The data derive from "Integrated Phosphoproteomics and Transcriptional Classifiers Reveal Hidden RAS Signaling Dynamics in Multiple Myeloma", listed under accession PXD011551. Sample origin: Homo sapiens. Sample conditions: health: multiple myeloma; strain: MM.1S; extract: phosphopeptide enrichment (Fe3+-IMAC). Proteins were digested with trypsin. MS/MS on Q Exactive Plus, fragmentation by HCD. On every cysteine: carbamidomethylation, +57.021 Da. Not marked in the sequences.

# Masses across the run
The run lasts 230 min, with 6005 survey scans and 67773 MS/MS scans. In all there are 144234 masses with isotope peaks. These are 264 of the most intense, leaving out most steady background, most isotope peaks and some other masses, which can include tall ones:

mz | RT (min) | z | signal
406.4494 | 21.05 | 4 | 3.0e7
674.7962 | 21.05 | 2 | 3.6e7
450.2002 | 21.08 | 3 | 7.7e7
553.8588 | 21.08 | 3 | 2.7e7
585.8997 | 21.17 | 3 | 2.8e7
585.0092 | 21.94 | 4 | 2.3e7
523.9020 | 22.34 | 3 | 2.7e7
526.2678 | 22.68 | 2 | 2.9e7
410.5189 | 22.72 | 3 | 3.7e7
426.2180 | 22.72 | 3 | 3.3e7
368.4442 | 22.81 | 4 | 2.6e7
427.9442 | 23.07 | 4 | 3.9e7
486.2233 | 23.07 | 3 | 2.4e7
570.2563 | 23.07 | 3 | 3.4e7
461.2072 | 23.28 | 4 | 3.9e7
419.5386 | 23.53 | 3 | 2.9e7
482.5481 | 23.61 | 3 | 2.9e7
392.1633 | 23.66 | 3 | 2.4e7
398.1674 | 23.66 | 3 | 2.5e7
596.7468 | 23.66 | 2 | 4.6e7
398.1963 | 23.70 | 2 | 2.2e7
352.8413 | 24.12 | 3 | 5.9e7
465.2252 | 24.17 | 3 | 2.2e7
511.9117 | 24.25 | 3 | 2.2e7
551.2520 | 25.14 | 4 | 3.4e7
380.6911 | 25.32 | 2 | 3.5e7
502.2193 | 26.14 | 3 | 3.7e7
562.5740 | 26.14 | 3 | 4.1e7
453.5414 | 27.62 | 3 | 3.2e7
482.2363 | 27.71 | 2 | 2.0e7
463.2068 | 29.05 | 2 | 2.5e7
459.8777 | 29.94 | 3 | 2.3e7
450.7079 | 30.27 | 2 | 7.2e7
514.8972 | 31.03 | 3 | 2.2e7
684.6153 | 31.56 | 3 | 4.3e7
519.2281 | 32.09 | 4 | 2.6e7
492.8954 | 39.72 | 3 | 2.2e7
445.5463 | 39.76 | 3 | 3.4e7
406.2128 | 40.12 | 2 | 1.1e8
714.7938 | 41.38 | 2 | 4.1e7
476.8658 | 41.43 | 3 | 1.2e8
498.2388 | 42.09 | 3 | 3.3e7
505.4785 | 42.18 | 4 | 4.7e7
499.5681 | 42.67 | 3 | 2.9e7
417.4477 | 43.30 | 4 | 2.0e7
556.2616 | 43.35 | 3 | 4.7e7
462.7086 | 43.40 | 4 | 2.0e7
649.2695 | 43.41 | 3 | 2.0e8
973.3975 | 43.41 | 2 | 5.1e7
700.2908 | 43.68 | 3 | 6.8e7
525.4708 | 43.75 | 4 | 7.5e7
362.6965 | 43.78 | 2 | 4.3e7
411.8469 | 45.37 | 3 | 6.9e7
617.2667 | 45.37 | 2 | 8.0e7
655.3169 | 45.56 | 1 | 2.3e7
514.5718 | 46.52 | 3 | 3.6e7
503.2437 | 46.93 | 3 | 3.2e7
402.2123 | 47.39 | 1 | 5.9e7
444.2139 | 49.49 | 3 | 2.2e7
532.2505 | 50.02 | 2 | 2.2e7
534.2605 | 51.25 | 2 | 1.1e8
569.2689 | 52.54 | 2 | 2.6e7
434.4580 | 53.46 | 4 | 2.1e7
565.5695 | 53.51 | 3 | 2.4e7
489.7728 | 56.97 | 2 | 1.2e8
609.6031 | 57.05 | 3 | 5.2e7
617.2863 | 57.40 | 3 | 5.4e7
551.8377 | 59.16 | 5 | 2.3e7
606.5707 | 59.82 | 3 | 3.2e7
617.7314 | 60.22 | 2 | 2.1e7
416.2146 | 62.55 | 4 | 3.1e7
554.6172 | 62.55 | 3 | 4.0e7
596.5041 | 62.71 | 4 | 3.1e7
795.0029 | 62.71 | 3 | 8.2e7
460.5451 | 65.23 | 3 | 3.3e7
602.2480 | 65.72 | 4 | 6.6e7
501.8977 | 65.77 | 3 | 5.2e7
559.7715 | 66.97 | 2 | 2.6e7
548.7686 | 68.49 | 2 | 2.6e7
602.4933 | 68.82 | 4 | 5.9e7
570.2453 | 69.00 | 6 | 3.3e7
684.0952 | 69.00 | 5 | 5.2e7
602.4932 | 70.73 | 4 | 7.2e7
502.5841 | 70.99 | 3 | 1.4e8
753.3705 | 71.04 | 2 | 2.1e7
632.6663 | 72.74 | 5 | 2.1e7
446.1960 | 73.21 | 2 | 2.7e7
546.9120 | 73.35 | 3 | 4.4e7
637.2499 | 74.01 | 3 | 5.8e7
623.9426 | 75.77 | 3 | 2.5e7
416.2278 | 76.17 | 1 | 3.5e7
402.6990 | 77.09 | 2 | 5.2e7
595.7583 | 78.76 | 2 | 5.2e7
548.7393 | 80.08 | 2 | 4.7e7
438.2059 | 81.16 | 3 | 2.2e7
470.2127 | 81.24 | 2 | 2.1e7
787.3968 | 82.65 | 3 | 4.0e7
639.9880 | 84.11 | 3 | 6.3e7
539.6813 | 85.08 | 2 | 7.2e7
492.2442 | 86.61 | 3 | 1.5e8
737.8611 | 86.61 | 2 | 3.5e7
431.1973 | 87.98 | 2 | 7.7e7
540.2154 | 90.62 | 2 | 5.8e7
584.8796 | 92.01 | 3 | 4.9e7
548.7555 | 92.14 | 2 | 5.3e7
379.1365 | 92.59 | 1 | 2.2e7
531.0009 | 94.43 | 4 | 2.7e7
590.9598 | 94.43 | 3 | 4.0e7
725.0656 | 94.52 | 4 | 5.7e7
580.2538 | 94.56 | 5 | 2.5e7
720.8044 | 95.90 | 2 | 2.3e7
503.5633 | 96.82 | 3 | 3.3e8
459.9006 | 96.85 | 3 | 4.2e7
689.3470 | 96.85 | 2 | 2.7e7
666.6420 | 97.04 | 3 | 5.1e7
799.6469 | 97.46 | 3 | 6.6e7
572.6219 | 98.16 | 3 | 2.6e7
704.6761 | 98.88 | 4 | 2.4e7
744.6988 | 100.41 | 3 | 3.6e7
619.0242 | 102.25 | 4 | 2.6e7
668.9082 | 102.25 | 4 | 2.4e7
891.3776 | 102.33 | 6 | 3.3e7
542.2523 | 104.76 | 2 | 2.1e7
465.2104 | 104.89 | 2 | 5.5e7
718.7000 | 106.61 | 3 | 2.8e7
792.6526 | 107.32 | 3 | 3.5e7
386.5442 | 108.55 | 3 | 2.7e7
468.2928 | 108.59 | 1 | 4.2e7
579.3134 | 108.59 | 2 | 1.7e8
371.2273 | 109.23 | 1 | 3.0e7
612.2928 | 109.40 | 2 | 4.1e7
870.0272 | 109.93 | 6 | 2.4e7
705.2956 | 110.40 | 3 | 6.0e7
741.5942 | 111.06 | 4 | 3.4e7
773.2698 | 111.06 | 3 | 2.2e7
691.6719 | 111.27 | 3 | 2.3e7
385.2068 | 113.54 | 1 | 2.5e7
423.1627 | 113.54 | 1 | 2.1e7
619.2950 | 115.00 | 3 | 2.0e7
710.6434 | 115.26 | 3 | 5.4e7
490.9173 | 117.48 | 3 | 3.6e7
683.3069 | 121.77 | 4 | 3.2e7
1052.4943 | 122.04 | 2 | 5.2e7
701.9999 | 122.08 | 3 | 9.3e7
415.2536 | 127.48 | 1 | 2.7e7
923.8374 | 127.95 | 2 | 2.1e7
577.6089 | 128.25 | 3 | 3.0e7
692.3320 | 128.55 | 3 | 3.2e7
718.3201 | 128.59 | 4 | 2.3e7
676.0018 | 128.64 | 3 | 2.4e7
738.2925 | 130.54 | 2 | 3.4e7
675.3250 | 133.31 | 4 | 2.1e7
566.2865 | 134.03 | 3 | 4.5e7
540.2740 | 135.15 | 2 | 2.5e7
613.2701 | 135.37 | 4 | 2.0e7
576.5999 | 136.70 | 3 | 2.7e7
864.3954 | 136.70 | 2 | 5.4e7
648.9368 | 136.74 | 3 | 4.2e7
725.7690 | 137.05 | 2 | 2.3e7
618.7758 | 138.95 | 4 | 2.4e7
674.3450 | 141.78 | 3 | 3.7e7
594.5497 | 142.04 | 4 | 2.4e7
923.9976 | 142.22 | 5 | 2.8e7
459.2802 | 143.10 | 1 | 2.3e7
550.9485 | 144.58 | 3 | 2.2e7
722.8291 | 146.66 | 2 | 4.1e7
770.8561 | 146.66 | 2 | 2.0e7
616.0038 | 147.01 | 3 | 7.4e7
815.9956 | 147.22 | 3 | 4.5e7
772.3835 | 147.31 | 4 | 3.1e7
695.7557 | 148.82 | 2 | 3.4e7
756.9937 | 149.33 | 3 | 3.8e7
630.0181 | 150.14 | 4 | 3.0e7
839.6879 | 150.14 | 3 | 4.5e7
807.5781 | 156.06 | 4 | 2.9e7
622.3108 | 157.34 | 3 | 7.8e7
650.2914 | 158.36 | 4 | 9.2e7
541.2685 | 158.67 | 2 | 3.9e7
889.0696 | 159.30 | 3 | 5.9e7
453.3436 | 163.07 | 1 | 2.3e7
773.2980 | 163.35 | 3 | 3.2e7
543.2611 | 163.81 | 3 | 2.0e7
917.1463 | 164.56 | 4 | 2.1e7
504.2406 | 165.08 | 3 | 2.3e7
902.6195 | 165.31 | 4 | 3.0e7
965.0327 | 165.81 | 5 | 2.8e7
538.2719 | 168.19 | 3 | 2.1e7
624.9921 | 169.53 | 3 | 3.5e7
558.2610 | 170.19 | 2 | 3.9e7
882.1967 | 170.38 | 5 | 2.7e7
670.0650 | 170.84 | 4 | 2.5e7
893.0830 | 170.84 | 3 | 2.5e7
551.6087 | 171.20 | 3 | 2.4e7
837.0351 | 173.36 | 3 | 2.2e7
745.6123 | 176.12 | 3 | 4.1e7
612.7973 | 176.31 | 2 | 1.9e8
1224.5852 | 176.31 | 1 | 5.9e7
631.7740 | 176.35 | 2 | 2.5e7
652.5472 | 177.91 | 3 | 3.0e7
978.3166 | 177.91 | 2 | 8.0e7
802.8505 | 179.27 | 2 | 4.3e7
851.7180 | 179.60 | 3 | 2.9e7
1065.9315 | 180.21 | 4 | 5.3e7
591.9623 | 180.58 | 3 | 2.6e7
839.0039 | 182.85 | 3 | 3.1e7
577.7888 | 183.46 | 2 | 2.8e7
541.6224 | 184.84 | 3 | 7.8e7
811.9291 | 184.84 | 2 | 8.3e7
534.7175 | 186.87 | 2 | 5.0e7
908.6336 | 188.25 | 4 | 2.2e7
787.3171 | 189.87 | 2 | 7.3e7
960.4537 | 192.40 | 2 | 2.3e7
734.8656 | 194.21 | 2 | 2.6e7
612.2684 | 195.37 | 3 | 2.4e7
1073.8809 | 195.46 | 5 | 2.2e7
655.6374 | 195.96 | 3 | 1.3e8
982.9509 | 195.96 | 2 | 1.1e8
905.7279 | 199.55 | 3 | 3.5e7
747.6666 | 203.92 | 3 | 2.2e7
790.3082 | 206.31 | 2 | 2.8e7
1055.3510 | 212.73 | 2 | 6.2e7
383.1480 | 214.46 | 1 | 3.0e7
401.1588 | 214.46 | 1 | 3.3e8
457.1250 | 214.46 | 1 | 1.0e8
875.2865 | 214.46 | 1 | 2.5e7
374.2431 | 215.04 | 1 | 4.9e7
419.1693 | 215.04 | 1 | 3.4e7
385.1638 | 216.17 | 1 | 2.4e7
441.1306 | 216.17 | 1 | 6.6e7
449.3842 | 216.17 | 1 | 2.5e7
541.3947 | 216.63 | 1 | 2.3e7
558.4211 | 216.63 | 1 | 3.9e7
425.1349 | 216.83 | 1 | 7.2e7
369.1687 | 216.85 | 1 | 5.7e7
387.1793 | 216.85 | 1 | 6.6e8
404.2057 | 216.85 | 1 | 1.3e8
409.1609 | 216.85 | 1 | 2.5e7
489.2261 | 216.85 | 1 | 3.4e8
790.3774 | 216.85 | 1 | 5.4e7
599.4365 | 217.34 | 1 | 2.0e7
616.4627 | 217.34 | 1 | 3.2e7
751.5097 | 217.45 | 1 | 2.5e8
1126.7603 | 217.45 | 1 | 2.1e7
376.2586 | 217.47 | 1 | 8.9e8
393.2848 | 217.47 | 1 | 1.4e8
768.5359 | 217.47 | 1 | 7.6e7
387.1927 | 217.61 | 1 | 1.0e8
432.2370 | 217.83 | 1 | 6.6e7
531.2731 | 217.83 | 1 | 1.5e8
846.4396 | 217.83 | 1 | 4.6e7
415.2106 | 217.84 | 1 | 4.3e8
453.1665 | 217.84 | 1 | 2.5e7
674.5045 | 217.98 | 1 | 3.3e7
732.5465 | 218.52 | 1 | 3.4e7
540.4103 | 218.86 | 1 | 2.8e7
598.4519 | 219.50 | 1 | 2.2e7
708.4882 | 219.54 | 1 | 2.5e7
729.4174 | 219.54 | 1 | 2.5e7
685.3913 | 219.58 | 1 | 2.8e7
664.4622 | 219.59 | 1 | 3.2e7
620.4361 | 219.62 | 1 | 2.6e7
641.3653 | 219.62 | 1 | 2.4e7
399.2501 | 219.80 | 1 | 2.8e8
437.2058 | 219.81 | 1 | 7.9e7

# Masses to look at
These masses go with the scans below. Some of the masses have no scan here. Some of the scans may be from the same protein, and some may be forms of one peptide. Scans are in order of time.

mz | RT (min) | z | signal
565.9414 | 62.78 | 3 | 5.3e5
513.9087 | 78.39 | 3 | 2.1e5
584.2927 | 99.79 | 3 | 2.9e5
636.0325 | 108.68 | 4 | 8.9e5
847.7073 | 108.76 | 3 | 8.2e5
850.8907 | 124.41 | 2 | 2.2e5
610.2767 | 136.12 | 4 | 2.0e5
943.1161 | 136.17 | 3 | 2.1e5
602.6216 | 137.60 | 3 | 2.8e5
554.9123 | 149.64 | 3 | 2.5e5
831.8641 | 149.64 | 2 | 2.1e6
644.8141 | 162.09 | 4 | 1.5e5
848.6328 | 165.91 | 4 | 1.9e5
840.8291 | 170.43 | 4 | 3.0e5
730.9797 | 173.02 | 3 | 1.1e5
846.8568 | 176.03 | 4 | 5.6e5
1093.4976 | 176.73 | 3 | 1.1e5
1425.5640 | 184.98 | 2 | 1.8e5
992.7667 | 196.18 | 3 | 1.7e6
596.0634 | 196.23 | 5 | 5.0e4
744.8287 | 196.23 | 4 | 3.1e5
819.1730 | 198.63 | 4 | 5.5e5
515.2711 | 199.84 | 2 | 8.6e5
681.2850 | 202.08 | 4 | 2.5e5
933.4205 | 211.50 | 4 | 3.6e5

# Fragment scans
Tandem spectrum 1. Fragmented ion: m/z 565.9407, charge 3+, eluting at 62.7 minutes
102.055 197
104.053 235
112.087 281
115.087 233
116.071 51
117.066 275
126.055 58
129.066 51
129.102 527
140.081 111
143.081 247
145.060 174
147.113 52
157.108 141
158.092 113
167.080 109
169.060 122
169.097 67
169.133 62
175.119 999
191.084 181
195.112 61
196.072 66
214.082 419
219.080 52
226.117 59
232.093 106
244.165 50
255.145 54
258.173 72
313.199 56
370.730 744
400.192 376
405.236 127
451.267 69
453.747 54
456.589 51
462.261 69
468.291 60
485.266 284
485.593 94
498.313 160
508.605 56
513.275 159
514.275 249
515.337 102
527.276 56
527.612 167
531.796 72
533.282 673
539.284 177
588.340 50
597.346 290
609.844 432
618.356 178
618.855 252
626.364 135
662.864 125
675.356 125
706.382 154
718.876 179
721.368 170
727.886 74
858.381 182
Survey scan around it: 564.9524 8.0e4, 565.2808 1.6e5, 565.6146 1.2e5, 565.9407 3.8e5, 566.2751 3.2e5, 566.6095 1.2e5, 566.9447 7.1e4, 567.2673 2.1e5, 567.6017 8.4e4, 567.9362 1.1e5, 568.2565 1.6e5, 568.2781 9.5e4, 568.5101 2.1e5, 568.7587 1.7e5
Best match: GSSMGVRNS(ph)PQALRR
Reliability: 99%
Labelled peaks: 175.119 y1; 515.337 y4; 258.173 y4^2; 370.730 y6^2; 145.060 b2; 232.093 b3; 157.108 y1-H2O; 158.092 y1-NH3; 498.313 y4-NH3; 405.236 y7-H3PO4^2; 462.261 y8-H3PO4^2; 618.356 y11-H3PO4^2; 214.082 b3-H2O; 858.381 b9-H3PO4; 117.066 a2; 533.282 prec-H3PO4^3; 191.084 internal SM-CO; 219.080 internal SM; 226.117 internal PQ; 313.199 internal GVR; 104.053 imm(M); 112.087 imm(R-NH3); 618.855 y11-H3PO4^2 M+1

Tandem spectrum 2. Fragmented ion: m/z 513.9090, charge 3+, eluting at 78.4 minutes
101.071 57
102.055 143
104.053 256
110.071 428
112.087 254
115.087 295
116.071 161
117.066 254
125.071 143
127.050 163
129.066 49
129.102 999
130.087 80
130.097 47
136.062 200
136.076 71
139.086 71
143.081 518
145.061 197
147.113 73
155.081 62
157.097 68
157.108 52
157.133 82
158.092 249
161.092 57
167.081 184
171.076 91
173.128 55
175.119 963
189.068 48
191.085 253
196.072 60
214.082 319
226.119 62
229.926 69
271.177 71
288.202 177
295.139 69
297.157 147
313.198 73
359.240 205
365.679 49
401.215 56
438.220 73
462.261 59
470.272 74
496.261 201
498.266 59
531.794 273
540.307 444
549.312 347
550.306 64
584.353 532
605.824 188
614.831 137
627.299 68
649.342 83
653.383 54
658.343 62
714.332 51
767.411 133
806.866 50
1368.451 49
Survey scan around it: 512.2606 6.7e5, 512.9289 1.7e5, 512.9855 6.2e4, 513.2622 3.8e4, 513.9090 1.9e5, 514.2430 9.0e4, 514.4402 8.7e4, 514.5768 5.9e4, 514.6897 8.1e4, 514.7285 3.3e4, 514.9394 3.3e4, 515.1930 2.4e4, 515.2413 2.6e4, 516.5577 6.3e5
Relative to scan 1, the neutral mass is about 156.10 Da lighter. The peaks in common include that scan's b2 and y1. Moved by the same mass: that scan's y4 to 359.240 (y3 here).
Best match: GSSMGVRNS(ph)PQALR
Reliability: 98%
Labelled peaks: 175.119 y1; 288.202 y2; 359.240 y3; 584.353 y5; 145.061 b2; 157.108 y1-H2O; 158.092 y1-NH3; 271.177 y2-NH3; 470.272 y4-NH3; 767.411 y7-H3PO4; 462.261 y8-H3PO4^2; 540.307 y10-H3PO4^2; 605.824 y11-H3PO4^2; 649.342 y12-H3PO4^2; 127.050 b2-H2O; 214.082 b3-H2O; 117.066 a2; 129.102 internal GV-CO; 157.097 internal GV; 189.068 internal MG; 226.119 internal PQ; 297.157 internal PQA; 313.198 internal GVR; 101.071 imm(Q); 104.053 imm(M); 112.087 imm(R-NH3)

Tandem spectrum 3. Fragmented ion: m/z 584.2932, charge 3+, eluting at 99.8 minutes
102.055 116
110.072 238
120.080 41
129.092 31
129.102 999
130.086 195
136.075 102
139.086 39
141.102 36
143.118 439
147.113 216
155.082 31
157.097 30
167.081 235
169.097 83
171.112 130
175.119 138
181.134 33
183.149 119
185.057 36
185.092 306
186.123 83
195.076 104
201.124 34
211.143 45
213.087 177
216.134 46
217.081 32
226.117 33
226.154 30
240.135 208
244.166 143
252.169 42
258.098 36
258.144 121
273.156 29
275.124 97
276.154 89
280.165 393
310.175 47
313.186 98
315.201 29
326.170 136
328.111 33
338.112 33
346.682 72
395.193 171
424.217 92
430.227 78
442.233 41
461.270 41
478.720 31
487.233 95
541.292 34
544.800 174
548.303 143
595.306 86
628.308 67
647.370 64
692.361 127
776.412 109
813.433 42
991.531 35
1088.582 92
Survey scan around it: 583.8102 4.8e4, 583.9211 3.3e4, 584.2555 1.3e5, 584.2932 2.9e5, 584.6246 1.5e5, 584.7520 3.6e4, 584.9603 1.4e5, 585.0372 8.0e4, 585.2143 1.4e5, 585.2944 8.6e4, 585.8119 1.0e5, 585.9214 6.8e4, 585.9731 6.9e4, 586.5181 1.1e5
Best match: AVS(ph)PLDPSKEVSGKEK
Reliability: 99%
Labelled peaks: 147.113 y1; 276.154 y2; 461.270 y4; 548.303 y5; 647.370 y6; 776.412 y7; 991.531 y9; 1088.582 y10; 544.800 y10^2; 171.112 b2; 338.112 b3; 129.102 y1-H2O; 130.086 y1-NH3; 258.144 y2-H2O; 240.135 b3-H3PO4; 143.118 a2; 273.156 internal SGK; 313.186 internal PSK; 326.170 internal PLD; 541.292 internal PSKEV; 102.055 imm(E)

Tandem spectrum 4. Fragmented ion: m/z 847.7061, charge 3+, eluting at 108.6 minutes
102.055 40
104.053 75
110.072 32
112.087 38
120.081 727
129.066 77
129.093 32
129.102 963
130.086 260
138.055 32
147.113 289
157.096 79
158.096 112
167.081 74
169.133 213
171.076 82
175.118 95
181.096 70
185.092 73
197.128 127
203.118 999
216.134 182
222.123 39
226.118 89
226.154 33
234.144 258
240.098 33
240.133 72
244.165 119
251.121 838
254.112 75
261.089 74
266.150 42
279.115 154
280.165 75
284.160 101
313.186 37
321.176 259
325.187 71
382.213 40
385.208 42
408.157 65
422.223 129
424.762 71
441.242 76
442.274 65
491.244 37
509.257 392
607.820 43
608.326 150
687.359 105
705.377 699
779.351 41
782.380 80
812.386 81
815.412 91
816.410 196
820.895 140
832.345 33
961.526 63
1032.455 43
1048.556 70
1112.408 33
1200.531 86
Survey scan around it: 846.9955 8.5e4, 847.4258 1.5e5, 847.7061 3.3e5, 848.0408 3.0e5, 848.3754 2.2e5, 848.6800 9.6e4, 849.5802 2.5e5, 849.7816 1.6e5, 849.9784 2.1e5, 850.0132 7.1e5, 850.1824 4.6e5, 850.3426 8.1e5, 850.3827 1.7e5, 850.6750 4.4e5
Best match: FMEQSRS(ph)PSVS(ph)PSKQPVSTSSK
Reliability: 75%
Next best: FMEQSRSPS(ph)VS(ph)PSKQPVSTSSK [15%]
Labelled peaks for the leading candidate: 147.113 y1; 234.144 y2; 321.176 y3; 422.223 y4; 509.257 y5; 608.326 y6; 705.377 y7; 961.526 y9; 1048.556 y10; 279.115 b2; 408.157 b3; 779.351 b6; 129.102 y1-H2O; 130.086 y1-NH3; 216.134 y2-H2O; 491.244 y5-H2O; 687.359 y7-H2O; 816.410 y8-NH3; 607.820 y12-H3PO4^2; 1032.455 b9-H3PO4; 1112.408 b9-H2O; 251.121 a2; 157.096 internal PS-CO; 167.081 internal PS-H2O; 169.133 internal PV-CO; 185.092 internal PS; 197.128 internal PV; 226.118 internal QP; 261.089 internal ME; 266.150 internal PSV-H2O; 284.160 internal PSV; 313.186 internal PSK; 325.187 internal QPV; 385.208 internal PVST; 441.242 internal PSKQ; 102.055 imm(E); 104.053 imm(M); 112.087 imm(R-NH3); 120.081 imm(F)

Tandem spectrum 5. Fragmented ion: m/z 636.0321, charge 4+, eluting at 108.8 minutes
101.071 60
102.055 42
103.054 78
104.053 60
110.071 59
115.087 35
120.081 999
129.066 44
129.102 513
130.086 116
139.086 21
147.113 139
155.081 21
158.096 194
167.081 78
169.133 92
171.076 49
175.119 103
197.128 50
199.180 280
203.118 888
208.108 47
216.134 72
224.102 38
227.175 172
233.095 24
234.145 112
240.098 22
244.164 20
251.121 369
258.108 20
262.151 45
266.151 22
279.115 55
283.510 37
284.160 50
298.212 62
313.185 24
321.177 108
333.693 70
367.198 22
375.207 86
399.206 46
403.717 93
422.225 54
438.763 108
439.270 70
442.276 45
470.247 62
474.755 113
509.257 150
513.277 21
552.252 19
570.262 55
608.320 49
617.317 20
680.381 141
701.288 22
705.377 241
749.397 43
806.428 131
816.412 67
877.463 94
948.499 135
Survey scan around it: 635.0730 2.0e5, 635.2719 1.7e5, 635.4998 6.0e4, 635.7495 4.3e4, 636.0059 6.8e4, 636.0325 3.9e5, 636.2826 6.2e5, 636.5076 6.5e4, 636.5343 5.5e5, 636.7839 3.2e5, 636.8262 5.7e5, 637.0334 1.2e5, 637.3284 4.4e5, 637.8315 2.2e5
Best match: FMEQSRS(ph)PSVS(ph)PSKQPVSTSSK
Reliability: 40%
Next best: FMEQSRS(ph)PSVSPS(ph)KQPVSTSSK [10%]; FMEQS(ph)RSPSVS(ph)PSKQPVSTSSK [10%]; FMEQSRSPSVS(ph)PS(ph)KQPVSTSSK [5%]
Labelled peaks for the leading candidate: 147.113 y1; 234.145 y2; 321.177 y3; 422.225 y4; 509.257 y5; 608.320 y6; 705.377 y7; 279.115 b2; 129.102 y1-H2O; 130.086 y1-NH3; 216.134 y2-H2O; 816.412 y8-NH3; 749.397 y15-H3PO4^2; 251.121 a2; 266.151 internal PSV-H2O; 284.160 internal PSV; 313.185 internal PSK; 101.071 imm(Q); 102.055 imm(E); 104.053 imm(M); 120.081 imm(F)

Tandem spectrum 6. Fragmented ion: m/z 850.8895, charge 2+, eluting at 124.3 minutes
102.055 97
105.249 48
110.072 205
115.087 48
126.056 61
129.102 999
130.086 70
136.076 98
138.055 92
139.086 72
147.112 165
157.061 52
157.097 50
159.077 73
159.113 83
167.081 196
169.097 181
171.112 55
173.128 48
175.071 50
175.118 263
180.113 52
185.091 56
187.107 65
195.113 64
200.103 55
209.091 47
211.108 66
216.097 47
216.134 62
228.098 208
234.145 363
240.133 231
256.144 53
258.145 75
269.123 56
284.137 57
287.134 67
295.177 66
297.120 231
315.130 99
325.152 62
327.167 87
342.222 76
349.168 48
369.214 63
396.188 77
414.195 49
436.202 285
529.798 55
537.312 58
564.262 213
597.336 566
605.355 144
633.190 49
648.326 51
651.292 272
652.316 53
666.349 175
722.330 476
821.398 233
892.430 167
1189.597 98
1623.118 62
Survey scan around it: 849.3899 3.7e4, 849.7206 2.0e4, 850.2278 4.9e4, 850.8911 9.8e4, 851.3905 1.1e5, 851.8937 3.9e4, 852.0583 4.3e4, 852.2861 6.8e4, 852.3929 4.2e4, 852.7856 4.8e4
Best match: VSASS(ph)PSLAVASQSDSK
Reliability: 80%
Next best: VSAS(ph)SPSLAVASQSDSK [15%]
Labelled peaks for the leading candidate: 147.112 y1; 234.145 y2; 349.168 y3; 436.202 y4; 564.262 y5; 651.292 y6; 722.330 y7; 821.398 y8; 892.430 y9; 1189.597 y12; 187.107 b2; 258.145 b3; 129.102 y1-H2O; 130.086 y1-NH3; 216.134 y2-H2O; 169.097 b2-H2O; 240.133 b3-H2O; 327.167 b4-H2O; 414.195 b5-H3PO4; 159.113 a2; 269.123 internal ASQ-H2O; 287.134 internal ASQ; 369.214 internal PSLA

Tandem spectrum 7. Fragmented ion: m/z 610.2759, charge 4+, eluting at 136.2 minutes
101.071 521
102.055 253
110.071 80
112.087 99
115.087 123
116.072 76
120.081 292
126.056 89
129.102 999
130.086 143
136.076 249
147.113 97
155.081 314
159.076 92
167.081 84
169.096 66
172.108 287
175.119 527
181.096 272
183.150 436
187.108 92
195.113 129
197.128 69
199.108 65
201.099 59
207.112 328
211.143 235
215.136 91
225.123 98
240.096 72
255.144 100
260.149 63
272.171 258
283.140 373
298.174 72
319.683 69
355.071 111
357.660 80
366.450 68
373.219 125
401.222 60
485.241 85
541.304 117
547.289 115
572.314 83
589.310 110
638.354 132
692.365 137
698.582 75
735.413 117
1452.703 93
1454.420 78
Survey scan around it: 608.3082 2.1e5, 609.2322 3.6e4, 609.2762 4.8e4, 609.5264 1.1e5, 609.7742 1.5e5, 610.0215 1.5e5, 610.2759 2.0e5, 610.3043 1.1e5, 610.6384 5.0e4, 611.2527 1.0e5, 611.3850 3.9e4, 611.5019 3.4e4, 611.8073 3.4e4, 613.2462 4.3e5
Best match: none found

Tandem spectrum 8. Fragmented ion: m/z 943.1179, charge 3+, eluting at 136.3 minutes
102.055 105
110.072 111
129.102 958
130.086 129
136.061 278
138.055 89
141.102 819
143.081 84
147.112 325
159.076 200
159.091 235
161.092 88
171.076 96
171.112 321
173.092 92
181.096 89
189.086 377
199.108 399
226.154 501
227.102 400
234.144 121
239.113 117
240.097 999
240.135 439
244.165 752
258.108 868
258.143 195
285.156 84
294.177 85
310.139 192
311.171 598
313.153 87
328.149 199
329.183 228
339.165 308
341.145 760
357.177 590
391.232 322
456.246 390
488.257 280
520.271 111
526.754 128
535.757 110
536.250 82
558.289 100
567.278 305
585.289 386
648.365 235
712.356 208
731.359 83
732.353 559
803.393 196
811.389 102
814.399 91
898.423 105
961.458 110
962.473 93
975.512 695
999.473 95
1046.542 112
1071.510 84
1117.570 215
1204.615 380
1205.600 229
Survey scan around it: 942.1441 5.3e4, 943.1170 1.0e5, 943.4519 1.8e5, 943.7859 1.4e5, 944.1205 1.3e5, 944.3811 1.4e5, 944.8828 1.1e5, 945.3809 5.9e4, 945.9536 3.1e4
Best match: STS(ph)VPENPKSSASTAVSAAPTEKEFPK
Reliability: 35%
Next best: STSVPENPKSSAS(ph)TAVSAAPTEKEFPK [15%]; STSVPENPKSS(ph)ASTAVSAAPTEKEFPK [15%]; STSVPENPKS(ph)SASTAVSAAPTEKEFPK [15%]
Labelled peaks for the leading candidate: 147.112 y1; 244.165 y2; 391.232 y3; 520.271 y4; 648.365 y5; 975.512 y8; 488.257 y8^2; 1046.542 y9; 1117.570 y10; 1204.615 y11; 189.086 b2; 129.102 y1-H2O; 130.086 y1-NH3; 226.154 y2-H2O; 171.076 b2-H2O; 258.108 b3-H3PO4; 357.177 b4-H3PO4; 161.092 a2; 240.135 internal AAP; 258.143 internal AVS; 310.139 internal PTE-H2O; 328.149 internal PTE; 329.183 internal AVSA; 341.145 internal PEN; 456.246 internal PTEK; 558.289 internal PKSSAS; 585.289 internal PTEKE; 732.353 internal PTEKEF; 102.055 imm(E)

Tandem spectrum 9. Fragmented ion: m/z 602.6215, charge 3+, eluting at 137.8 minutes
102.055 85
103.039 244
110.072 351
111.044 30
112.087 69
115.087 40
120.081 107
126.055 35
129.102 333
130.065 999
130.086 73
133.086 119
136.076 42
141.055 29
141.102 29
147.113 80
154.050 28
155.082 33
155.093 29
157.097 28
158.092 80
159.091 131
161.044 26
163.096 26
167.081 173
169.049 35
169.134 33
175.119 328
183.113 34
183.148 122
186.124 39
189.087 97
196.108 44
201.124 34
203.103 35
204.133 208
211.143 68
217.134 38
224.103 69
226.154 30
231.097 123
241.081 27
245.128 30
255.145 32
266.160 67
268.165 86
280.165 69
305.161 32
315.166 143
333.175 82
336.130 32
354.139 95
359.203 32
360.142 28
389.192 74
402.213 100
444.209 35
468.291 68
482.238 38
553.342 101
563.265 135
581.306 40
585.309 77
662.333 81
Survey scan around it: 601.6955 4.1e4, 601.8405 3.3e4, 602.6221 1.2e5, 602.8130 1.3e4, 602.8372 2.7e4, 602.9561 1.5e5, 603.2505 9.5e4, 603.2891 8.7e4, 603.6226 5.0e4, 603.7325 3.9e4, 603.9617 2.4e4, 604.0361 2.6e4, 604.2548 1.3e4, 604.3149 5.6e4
Best match: SEHKVWS(ph)PLVTEEGK
Reliability: 99%
Labelled peaks: 147.113 y1; 204.133 y2; 333.175 y3; 563.265 y5; 662.333 y6; 354.139 b3; 482.238 b4; 581.306 b5; 129.102 y1-H2O; 130.086 y1-NH3; 186.124 y2-H2O; 315.166 y3-H2O; 444.209 y4-H2O; 336.130 b3-H2O; 189.087 a2; 360.142 internal TEE; 102.055 imm(E); 110.072 imm(H); 159.091 imm(W)

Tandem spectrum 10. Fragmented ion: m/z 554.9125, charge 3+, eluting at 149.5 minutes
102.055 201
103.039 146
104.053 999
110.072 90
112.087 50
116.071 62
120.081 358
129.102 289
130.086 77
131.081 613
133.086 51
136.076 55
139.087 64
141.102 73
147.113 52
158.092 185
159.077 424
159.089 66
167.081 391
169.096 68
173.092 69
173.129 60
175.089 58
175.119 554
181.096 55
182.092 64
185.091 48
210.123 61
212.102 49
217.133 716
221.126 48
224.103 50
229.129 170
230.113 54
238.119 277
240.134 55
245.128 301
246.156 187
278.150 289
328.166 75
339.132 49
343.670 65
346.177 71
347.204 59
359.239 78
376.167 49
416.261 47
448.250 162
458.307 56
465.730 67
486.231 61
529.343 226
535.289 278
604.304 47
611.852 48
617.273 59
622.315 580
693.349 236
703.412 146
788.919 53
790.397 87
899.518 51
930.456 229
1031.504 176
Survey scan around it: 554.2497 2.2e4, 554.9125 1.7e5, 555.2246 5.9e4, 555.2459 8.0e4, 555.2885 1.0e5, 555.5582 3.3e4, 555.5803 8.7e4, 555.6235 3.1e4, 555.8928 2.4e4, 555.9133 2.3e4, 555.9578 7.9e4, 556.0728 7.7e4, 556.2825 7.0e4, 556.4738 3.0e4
Best match: SAMPFTAS(ph)PASSTTAR
Reliability: 98%
Labelled peaks: 175.119 y1; 246.156 y2; 347.204 y3; 448.250 y4; 535.289 y5; 622.315 y6; 693.349 y7; 790.397 y8; 159.077 b2; 158.092 y1-NH3; 229.129 y2-NH3; 604.304 y6-H2O; 930.456 y10-H3PO4; 465.730 y10-H3PO4^2; 1031.504 y11-H3PO4; 617.273 b6-H2O; 131.081 a2; 141.102 internal PA-CO; 169.096 internal PA; 173.092 internal TA; 217.133 internal PF-CO; 245.128 internal PF; 328.166 internal PFT-H2O; 346.177 internal PFT; 376.167 internal MPF; 104.053 imm(M); 112.087 imm(R-NH3); 120.081 imm(F)

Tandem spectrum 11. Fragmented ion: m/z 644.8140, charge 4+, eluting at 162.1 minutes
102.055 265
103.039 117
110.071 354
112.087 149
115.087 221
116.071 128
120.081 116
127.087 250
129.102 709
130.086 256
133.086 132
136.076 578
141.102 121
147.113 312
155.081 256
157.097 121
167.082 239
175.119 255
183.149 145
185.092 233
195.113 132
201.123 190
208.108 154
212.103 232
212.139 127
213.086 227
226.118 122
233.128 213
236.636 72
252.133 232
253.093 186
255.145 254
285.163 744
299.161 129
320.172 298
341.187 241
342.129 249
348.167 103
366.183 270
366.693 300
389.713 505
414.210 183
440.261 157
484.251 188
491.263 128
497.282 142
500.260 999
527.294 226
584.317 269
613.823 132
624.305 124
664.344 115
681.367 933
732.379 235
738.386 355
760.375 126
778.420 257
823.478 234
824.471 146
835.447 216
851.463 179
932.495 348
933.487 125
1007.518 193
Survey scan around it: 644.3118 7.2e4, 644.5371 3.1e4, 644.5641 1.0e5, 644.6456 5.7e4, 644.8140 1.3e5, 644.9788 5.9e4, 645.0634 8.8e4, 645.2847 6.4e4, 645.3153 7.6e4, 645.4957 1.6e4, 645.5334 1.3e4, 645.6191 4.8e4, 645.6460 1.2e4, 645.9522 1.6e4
Best match: AADRLPNLSS(ph)PSAEGPPGPPSGPAPR picked at isotope +1
Reliability: 65%
Next best: AADRLPNLS(ph)SPSAEGPPGPPSGPAPR picked at isotope +1 [25%]; AADRLPNLSSPS(ph)AEGPPGPPSGPAPR picked at isotope +1 [5%]
Labelled peaks for the leading candidate: 175.119 y1; 440.261 y4; 497.282 y5; 584.317 y6; 681.367 y7; 341.187 y7^2; 778.420 y8; 389.713 y8^2; 835.447 y9; 932.495 y10; 414.210 b4; 527.294 b5; 738.386 b7; 851.463 b8; 255.145 y2-NH3; 664.344 y7-NH3; 1007.518 b10-H3PO4; 115.087 a2; 823.478 a8; 226.118 internal GPA; 252.133 internal GPP; 102.055 imm(E); 112.087 imm(R-NH3)

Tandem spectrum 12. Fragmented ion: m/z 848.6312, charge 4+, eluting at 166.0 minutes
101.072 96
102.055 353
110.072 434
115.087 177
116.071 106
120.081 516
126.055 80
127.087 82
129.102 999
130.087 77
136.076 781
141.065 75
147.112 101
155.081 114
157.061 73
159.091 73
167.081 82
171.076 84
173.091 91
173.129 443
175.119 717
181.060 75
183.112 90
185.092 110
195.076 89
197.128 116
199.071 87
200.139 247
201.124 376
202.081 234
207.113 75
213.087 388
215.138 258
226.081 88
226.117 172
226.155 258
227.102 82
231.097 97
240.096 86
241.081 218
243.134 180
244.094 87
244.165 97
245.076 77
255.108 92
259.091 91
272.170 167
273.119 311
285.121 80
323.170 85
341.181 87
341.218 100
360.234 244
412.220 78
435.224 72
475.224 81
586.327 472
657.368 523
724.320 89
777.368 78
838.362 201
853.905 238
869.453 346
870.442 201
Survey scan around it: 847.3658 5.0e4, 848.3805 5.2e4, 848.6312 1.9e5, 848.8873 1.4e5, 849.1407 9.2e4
Best match: TVFSN(deam)GYSSPSMRPDVSSPPSSSSTAT(ph)TGPPPK
Reliability: 35%
Labelled peaks: 147.112 y1; 244.165 y2; 341.218 y3; 475.224 y9^2; 201.124 b2; 435.224 b4; 129.102 y1-H2O; 130.087 y1-NH3; 226.155 y2-H2O; 183.112 b2-H2O; 173.129 a2; 120.081 imm(F); 136.076 imm(Y)

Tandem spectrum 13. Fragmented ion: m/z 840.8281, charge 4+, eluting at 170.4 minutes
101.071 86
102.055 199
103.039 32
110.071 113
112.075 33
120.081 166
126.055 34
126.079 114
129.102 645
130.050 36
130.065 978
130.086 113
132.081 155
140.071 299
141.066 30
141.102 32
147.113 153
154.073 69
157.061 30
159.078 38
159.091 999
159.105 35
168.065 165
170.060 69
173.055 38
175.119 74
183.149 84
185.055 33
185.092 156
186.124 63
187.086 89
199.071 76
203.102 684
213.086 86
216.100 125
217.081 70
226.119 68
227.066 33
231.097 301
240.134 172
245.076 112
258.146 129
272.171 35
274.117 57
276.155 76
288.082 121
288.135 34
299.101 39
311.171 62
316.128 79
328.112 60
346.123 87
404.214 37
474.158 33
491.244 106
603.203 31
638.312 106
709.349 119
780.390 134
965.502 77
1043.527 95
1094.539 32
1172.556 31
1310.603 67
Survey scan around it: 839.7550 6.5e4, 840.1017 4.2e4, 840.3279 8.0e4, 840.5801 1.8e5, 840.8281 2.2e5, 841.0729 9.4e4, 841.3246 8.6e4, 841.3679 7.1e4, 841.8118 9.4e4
Best match: TEDGDWEWS(ph)DDEMDEKSEEGKAAFSQEK picked at isotope +2
Reliability: 75%
Next best: TEDGDWEWSDDEMDEKS(ph)EEGKAAFSQEK picked at isotope +2 [10%]
Labelled peaks for the leading candidate: 147.113 y1; 276.155 y2; 404.214 y3; 491.244 y4; 638.312 y5; 709.349 y6; 780.390 y7; 965.502 y9; 1094.539 y10; 1310.603 y12; 231.097 b2; 346.123 b3; 129.102 y1-H2O; 130.086 y1-NH3; 258.146 y2-H2O; 213.086 b2-H2O; 328.112 b3-H2O; 203.102 a2; 173.055 internal DG; 186.124 internal GK; 199.071 internal SE-H2O; 217.081 internal SE; 227.066 internal ED-H2O; 245.076 internal ED; 288.082 internal DGD; 288.135 internal WE-CO; 316.128 internal WE; 474.158 internal DGDW; 101.071 imm(Q); 102.055 imm(E); 120.081 imm(F); 159.091 imm(W)

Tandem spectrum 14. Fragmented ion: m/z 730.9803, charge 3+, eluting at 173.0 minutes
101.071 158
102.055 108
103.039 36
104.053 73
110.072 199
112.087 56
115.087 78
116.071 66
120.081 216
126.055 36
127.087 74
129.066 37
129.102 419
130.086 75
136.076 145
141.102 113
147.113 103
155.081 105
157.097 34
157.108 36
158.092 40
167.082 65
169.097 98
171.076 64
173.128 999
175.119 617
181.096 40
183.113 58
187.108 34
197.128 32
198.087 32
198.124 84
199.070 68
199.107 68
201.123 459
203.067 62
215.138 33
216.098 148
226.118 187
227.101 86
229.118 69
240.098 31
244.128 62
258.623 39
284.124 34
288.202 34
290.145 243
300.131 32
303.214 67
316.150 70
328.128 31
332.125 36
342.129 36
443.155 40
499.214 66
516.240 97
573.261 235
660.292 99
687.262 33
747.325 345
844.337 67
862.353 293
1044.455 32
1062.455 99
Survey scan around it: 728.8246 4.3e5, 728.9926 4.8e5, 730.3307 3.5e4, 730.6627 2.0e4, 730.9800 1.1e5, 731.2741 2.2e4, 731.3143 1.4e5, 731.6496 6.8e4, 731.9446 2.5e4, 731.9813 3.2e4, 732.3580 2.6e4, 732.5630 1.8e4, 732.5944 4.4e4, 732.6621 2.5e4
Best match: TVSQQS(ph)FDGVSLDSSGPEDR
Reliability: 40%
Next best: TVSQQSFDGVS(ph)LDSSGPEDR [30%]; TVS(ph)QQSFDGVSLDSSGPEDR [15%]
Labelled peaks for the leading candidate: 175.119 y1; 290.145 y2; 516.240 y4; 258.623 y4^2; 573.261 y5; 660.292 y6; 747.325 y7; 862.353 y8; 1062.455 y10; 201.123 b2; 157.108 y1-H2O; 158.092 y1-NH3; 499.214 y4-NH3; 844.337 y8-H2O; 1044.455 y10-H2O; 183.113 b2-H2O; 173.128 a2; 127.087 internal GP-CO; 129.102 internal GV-CO; 155.081 internal GP; 157.097 internal GV; 169.097 internal VS-H2O; 187.108 internal VS; 198.087 internal SQ-H2O; 199.107 internal PE-CO; 203.067 internal DS; 216.098 internal SQ; 226.118 internal GVS-H2O; 227.101 internal PE; 229.118 internal LD; 244.128 internal GVS; 284.124 internal GPE; 316.150 internal SLD; 342.129 internal PED; 101.071 imm(Q); 102.055 imm(E); 112.087 imm(R-NH3); 120.081 imm(F)

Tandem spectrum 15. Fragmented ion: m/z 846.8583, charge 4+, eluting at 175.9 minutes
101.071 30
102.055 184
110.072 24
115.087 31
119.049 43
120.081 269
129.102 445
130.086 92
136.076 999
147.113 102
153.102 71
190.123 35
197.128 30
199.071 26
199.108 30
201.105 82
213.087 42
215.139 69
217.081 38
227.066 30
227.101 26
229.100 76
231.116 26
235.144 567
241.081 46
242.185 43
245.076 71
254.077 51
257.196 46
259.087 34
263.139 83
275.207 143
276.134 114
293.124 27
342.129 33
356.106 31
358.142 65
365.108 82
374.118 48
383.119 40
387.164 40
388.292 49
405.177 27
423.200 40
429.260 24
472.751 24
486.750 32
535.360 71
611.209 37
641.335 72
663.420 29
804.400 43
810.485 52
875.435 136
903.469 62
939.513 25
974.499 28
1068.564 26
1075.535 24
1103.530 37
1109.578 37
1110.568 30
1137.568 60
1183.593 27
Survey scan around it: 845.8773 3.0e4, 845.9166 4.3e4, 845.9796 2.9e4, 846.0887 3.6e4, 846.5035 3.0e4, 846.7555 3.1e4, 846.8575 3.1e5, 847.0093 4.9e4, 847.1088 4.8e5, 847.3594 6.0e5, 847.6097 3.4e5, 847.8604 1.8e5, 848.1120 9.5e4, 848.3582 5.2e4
Best match: YVSGKRPDYAPMES(ph)S(ph)DEEDEEFQFIKK
Reliability: 75%
Next best: YVSGKRPDY(ph)APMES(ph)SDEEDEEFQFIKK [5%]; YVSGKRPDY(ph)APMESS(ph)DEEDEEFQFIKK [5%]
Labelled peaks for the leading candidate: 147.113 y1; 275.207 y2; 388.292 y3; 535.360 y4; 663.420 y5; 810.485 y6; 1068.564 y8; 1183.593 y9; 263.139 b2; 903.469 b8; 1137.568 b10; 129.102 y1-H2O; 130.086 y1-NH3; 257.196 y2-H2O; 235.144 a2; 1109.578 a10; 201.105 internal PM-CO; 213.087 internal PD; 217.081 internal DE-CO; 227.066 internal DE-H2O; 229.100 internal PM; 242.185 internal IK; 245.076 internal DE; 276.134 internal FQ; 356.106 internal DEE-H2O; 358.142 internal PME; 374.118 internal DEE; 387.164 internal EFQ-H2O; 405.177 internal EFQ; 423.200 internal FQF; 101.071 imm(Q); 102.055 imm(E); 120.081 imm(F); 136.076 imm(Y)

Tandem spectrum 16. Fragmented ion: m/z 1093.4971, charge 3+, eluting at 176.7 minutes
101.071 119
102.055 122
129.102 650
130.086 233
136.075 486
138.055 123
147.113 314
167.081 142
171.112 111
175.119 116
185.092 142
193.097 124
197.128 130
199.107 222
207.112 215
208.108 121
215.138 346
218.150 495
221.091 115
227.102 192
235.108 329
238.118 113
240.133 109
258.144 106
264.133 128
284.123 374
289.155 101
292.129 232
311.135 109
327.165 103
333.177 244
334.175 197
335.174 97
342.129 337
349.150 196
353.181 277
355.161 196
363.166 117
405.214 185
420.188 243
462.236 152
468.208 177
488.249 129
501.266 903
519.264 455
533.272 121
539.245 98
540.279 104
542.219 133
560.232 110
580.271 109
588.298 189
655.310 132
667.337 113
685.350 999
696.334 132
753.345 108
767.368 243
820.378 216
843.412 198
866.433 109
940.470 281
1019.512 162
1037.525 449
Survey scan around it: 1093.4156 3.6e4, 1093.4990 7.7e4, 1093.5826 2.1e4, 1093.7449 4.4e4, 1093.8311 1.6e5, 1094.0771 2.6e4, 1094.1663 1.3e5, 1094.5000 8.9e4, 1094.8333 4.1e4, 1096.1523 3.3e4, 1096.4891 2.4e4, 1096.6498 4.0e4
Best match: AYLGYQAVPSGSSGSLSTSSS(ph)SSPPGTPSPADAK
Reliability: 20%
Next best: AYLGYQAVPSGSSGSLSTSSSSS(ph)PPGTPSPADAK [15%]; AYLGYQAVPSGSSGSLSTSS(ph)SSSPPGTPSPADAK [10%]; AYLGYQAVPSGSSGSLSTS(ph)SSSSPPGTPSPADAK [10%]
Labelled peaks for the leading candidate: 147.113 y1; 218.150 y2; 333.177 y3; 501.266 y5; 588.298 y6; 685.350 y7; 843.412 y9; 940.470 y10; 1037.525 y11; 519.264 y11^2; 235.108 b2; 405.214 b4; 696.334 b6; 767.368 b7; 866.433 b8; 129.102 y1-H2O; 130.086 y1-NH3; 667.337 y7-H2O; 334.175 y7-H2O^2; 1019.512 y11-H2O; 207.112 a2; 167.081 internal PS-H2O; 171.112 internal LG; 185.092 internal PS; 193.097 internal GY-CO; 197.128 internal VP; 199.107 internal TP; 221.091 internal GY; 240.133 internal GSL-H2O; 258.144 internal GSL; 264.133 internal YQ-CO; 284.123 internal PAD; 292.129 internal YQ; 349.150 internal GYQ; 353.181 internal PPGT; 355.161 internal PADA; 363.166 internal YQA; 420.188 internal GYQA; 462.236 internal LGYQ; 468.208 internal PSPAD; 539.245 internal PSPADA; 101.071 imm(Q); 136.075 imm(Y)

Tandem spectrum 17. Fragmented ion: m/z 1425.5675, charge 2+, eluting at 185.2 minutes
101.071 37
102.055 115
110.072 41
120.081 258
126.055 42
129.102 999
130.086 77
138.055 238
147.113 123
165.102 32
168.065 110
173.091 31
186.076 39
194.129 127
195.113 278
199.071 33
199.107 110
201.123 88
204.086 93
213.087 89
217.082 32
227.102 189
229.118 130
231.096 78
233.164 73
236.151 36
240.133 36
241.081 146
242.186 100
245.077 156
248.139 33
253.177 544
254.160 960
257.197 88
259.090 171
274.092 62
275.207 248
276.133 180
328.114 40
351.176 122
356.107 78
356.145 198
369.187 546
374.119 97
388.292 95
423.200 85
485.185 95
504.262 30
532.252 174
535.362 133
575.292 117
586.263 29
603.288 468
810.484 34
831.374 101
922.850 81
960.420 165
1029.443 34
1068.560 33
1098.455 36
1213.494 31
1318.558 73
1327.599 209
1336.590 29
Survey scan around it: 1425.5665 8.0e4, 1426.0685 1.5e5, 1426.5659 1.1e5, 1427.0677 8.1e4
Best match: RPDYAPMES(ph)S(ph)DEEDEEFQFIKK
Reliability: 99%
Labelled peaks: 147.113 y1; 275.207 y2; 388.292 y3; 535.362 y4; 810.484 y6; 1068.560 y8; 254.160 b2; 369.187 b3; 532.252 b4; 603.288 b5; 831.374 b7; 960.420 b8; 129.102 y1-H2O; 130.086 y1-NH3; 257.197 y2-H2O; 236.151 b2-H2O; 351.176 b3-H2O; 586.263 b5-NH3; 1029.443 b9-H3PO4; 575.292 a5; 356.107 internal DEE-H2O; 374.119 internal DEE; 423.200 internal FQF; 101.071 imm(Q); 102.055 imm(E); 120.081 imm(F)

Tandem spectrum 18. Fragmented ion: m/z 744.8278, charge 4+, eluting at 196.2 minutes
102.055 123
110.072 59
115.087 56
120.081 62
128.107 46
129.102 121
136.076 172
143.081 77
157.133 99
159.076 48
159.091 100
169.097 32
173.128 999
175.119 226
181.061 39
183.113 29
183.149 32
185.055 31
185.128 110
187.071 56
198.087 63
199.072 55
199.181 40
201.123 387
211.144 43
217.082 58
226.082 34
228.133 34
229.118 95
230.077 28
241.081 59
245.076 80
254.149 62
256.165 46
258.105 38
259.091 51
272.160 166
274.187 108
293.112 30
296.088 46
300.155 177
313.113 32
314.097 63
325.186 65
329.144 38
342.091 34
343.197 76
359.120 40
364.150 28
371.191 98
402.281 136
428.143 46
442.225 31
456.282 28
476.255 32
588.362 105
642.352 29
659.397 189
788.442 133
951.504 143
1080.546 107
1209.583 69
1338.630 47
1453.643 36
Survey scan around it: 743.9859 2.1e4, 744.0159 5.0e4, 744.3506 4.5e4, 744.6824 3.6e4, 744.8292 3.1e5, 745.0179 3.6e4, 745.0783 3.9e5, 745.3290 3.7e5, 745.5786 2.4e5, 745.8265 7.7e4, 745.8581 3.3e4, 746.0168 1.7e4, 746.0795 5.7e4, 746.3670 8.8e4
Best match: SLAALDALNT(ph)DDENDEEEYEAWKVR
Reliability: 99%
Labelled peaks: 175.119 y1; 274.187 y2; 402.281 y3; 588.362 y4; 659.397 y5; 788.442 y6; 951.504 y7; 476.255 y7^2; 1080.546 y8; 1209.583 y9; 1338.630 y10; 201.123 b2; 272.160 b3; 343.197 b4; 456.282 b5; 183.113 b2-H2O; 254.149 b3-H2O; 325.186 b4-H2O; 173.128 a2; 115.087 internal AA-CO; 143.081 internal AA; 157.133 internal LA-CO; 159.076 internal DA-CO; 185.128 internal LA; 187.071 internal DA; 217.082 internal DE-CO; 228.133 internal LN; 229.118 internal LD; 230.077 internal ND; 241.081 internal EE-H2O; 245.076 internal DE; 256.165 internal LAA; 259.091 internal EE; 293.112 internal EY; 300.155 internal ALD; 359.120 internal DEN; 364.150 internal YEA; 371.191 internal AALD; 102.055 imm(E); 136.076 imm(Y); 159.091 imm(W)

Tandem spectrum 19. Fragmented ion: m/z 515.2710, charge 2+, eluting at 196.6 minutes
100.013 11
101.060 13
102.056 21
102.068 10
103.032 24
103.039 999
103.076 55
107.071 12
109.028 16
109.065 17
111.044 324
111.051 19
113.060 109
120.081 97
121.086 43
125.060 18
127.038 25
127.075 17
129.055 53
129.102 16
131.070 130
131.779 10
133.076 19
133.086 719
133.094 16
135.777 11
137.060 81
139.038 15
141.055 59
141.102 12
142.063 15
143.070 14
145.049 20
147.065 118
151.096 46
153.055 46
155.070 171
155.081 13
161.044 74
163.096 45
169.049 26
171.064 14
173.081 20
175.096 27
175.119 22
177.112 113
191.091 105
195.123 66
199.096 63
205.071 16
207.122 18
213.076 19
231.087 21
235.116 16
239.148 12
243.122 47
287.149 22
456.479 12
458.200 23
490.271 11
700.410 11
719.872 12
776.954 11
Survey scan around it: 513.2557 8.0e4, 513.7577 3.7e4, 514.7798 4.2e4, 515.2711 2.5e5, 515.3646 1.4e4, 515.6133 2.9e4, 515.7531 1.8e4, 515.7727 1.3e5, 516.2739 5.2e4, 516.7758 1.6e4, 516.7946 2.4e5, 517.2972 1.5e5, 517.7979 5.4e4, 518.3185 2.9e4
Best match: unknown

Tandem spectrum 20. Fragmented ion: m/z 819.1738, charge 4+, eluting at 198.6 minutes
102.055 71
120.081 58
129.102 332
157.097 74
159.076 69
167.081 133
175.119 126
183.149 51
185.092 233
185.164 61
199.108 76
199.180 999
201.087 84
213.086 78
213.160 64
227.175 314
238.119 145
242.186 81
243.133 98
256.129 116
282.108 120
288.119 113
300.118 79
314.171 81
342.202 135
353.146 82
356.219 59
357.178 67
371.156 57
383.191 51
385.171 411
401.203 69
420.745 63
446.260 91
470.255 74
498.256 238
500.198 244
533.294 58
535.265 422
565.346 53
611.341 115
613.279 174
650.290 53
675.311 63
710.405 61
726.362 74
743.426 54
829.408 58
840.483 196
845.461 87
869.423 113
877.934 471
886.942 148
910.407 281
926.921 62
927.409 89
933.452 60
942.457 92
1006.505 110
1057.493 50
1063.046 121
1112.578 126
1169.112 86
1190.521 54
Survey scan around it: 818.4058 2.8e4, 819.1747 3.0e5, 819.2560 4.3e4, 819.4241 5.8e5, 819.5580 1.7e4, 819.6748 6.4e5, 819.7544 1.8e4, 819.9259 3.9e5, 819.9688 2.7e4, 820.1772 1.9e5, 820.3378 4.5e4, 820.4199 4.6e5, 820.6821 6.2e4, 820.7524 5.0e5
Best match: LLDPSAEIIVLKEPPTIRPNS(ph)PYDLCSR
Reliability: 95%
Labelled peaks: 175.119 y1; 535.265 y4; 650.290 y5; 910.407 y7; 926.921 y15^2; 227.175 b2; 342.202 b3; 726.362 b7; 1190.521 y10-H3PO4; 829.408 y14-H3PO4^2; 877.934 y15-H3PO4^2; 942.457 y16-H3PO4^2; 1006.505 y17-H3PO4^2; 1063.046 y18-H3PO4^2; 1112.578 y19-H3PO4^2; 1169.112 y20-H3PO4^2; 199.180 a2; 157.097 internal PS-CO; 159.076 internal SA; 167.081 internal PS-H2O; 185.092 internal PS; 185.164 internal IV-CO; 199.108 internal PT; 201.087 internal AE; 213.086 internal DP; 213.160 internal IV; 238.119 internal PSA-H2O; 242.186 internal LK; 243.133 internal EI; 256.129 internal PSA; 282.108 internal DPS-H2O; 288.119 internal SAE; 300.118 internal DPS; 314.171 internal AEI; 356.219 internal EII; 371.156 internal DPSA; 385.171 internal PSAE; 401.203 internal SAEI; 498.256 internal PSAEI; 565.346 internal PPTIR; 611.341 internal PSAEII; 102.055 imm(E)

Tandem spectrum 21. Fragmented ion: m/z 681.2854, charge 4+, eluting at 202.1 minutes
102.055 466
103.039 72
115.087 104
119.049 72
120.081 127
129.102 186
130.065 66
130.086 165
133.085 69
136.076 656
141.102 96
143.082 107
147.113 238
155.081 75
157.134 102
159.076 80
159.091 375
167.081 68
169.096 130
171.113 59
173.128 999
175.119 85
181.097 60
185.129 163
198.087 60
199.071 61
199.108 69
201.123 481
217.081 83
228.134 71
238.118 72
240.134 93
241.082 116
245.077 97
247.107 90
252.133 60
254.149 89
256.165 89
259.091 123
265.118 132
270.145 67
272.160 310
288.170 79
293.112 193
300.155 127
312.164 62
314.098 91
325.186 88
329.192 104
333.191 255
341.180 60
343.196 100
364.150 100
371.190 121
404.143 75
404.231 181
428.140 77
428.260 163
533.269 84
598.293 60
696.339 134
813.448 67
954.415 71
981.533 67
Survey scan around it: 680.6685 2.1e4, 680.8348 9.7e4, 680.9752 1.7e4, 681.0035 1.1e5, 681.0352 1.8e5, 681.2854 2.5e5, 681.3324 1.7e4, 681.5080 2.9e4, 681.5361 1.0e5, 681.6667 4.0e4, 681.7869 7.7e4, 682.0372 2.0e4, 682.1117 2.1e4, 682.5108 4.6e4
Best match: SLAALDALNT(ph)DDENDEEEYEAWK picked at isotope +1
Reliability: 85%
Labelled peaks: 147.113 y1; 333.191 y2; 404.231 y3; 533.269 y4; 696.339 y5; 954.415 y7; 201.123 b2; 272.160 b3; 343.196 b4; 129.102 y1-H2O; 130.086 y1-NH3; 254.149 b3-H2O; 325.186 b4-H2O; 173.128 a2; 115.087 internal AA-CO; 143.082 internal AA; 157.134 internal LA-CO; 185.129 internal LA; 217.081 internal DE-CO; 228.134 internal LN; 241.082 internal EE-H2O; 245.077 internal DE; 256.165 internal LAA; 259.091 internal EE; 265.118 internal EY-CO; 293.112 internal EY; 300.155 internal ALD; 364.150 internal YEA; 371.190 internal AALD; 102.055 imm(E); 136.076 imm(Y); 159.091 imm(W)

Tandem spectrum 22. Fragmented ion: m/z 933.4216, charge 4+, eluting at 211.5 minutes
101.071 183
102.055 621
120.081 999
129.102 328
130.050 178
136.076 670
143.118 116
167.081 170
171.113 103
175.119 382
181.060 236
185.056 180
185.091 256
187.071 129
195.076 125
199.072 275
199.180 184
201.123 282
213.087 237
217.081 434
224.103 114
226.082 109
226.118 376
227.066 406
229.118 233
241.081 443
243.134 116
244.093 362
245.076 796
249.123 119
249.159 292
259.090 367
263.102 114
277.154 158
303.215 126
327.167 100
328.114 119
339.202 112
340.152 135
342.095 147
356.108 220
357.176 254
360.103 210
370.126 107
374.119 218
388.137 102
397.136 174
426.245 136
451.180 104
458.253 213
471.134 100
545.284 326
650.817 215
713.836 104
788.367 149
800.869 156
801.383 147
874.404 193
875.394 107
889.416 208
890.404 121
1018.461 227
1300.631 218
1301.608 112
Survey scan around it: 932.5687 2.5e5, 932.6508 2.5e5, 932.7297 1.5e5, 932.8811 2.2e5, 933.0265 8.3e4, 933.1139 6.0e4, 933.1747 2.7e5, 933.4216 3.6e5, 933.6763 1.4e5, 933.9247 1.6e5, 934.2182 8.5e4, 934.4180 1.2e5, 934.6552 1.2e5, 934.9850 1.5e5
Best match: LYTTDQSTFDILQDLEFSSGS(ph)PGKETNESPWR picked at isotope +2
Reliability: 75%
Next best: LYTTDQSTFDILQDLEFS(ph)SGSPGKETNESPWR picked at isotope +2 [10%]; LYTTDQSTFDILQDLEFSS(ph)GSPGKETNESPWR picked at isotope +2 [5%]
Labelled peaks for the leading candidate: 175.119 y1; 458.253 y3; 545.284 y4; 788.367 y6; 889.416 y7; 1018.461 y8; 1300.631 y11; 650.817 y11^2; 277.154 b2; 713.836 y13-H3PO4^2; 800.869 y15-H3PO4^2; 874.404 y16-H3PO4^2; 249.159 a2; 357.176 internal LQD; 451.180 internal STFD; 101.071 imm(Q); 102.055 imm(E); 120.081 imm(F); 136.076 imm(Y)

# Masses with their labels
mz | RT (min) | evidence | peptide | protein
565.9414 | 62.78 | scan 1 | GSSMGVRNS(ph)PQALRR | TAOK1
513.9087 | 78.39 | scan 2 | GSSMGVRNS(ph)PQALR | TAOK1
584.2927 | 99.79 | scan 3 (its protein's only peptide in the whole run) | AVS(ph)PLDPSKEVSGKEK | ARID5B (rests on one peptide)
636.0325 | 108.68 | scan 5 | FMEQSRS(ph)PSVS(ph)PSKQPVSTSSK (only a guess) | VPS50, if the peptide is right
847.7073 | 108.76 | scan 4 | FMEQSRS(ph)PSVS(ph)PSKQPVSTSSK (site uncertain) | VPS50
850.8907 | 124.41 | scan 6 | VSASS(ph)PSLAVASQSDSK (site uncertain) | NR3C1
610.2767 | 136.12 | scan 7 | unknown | -
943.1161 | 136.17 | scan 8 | STS(ph)VPENPKSSASTAVSAAPTEKEFPK (only a guess) | NR3C1, if the peptide is right
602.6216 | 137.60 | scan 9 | SEHKVWS(ph)PLVTEEGK | PDLIM1
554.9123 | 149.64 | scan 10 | SAMPFTAS(ph)PASSTTAR | PDLIM1
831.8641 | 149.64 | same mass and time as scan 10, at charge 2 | SAMPFTAS(ph)PASSTTAR | PDLIM1
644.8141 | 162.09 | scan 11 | AADRLPNLSS(ph)PSAEGPPGPPSGPAPR picked at isotope +1 (site uncertain) | TOM1
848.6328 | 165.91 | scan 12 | TVFSN(deam)GYSSPSMRPDVSSPPSSSSTAT(ph)TGPPPK (only a guess) | NR3C1, if the peptide is right
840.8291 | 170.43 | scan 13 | TEDGDWEWS(ph)DDEMDEKSEEGKAAFSQEK picked at isotope +2 (site uncertain) | STK39
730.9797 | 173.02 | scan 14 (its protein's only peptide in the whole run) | TVSQQS(ph)FDGVSLDSSGPEDR (site uncertain) | BLTP3A (rests on one peptide)
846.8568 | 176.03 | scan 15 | YVSGKRPDYAPMES(ph)S(ph)DEEDEEFQFIKK (site uncertain) | MFAP1
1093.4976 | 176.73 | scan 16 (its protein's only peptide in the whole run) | AYLGYQAVPSGSSGSLSTSSS(ph)SSPPGTPSPADAK (only a guess) | CEBPB, if the peptide is right (rests on one peptide)
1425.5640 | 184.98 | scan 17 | RPDYAPMES(ph)S(ph)DEEDEEFQFIKK | MFAP1
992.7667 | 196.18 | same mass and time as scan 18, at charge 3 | SLAALDALNT(ph)DDENDEEEYEAWKVR | MFAP1
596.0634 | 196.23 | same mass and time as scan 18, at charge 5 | SLAALDALNT(ph)DDENDEEEYEAWKVR | MFAP1
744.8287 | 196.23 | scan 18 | SLAALDALNT(ph)DDENDEEEYEAWKVR | MFAP1
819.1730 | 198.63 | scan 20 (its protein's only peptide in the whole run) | LLDPSAEIIVLKEPPTIRPNS(ph)PYDLCSR | USP28 (rests on one peptide)
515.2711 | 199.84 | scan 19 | unknown | -
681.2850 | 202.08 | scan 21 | SLAALDALNT(ph)DDENDEEEYEAWK picked at isotope +1 | MFAP1
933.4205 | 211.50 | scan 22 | LYTTDQSTFDILQDLEFSSGS(ph)PGKETNESPWR picked at isotope +2 (site uncertain) | NR3C1

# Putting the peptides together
- Scans 1 and 2: 2 peptides of Serine/threonine-protein kinase TAO1 (TAOK1, Q7L7X3). These scans cover residues 957-971 of its 1001 residues.
- Scans 6 and 22: 2 peptides of Glucocorticoid receptor (NR3C1, P04150). These scans cover residues 41-57 and 183-214 of its 777 residues. Scans 8 and 12 may belong here too.
- Scans 9 and 10: 2 peptides of PDZ and LIM domain protein 1 (PDLIM1, O00151). These scans cover residues 84-98 and 123-138 of its 329 residues.
- Scans 15, 17, 18 and 21: 4 peptides of Microfibrillar-associated protein 1 (MFAP1, P55081). These scans cover residues 39-65 and 258-282 of its 439 residues.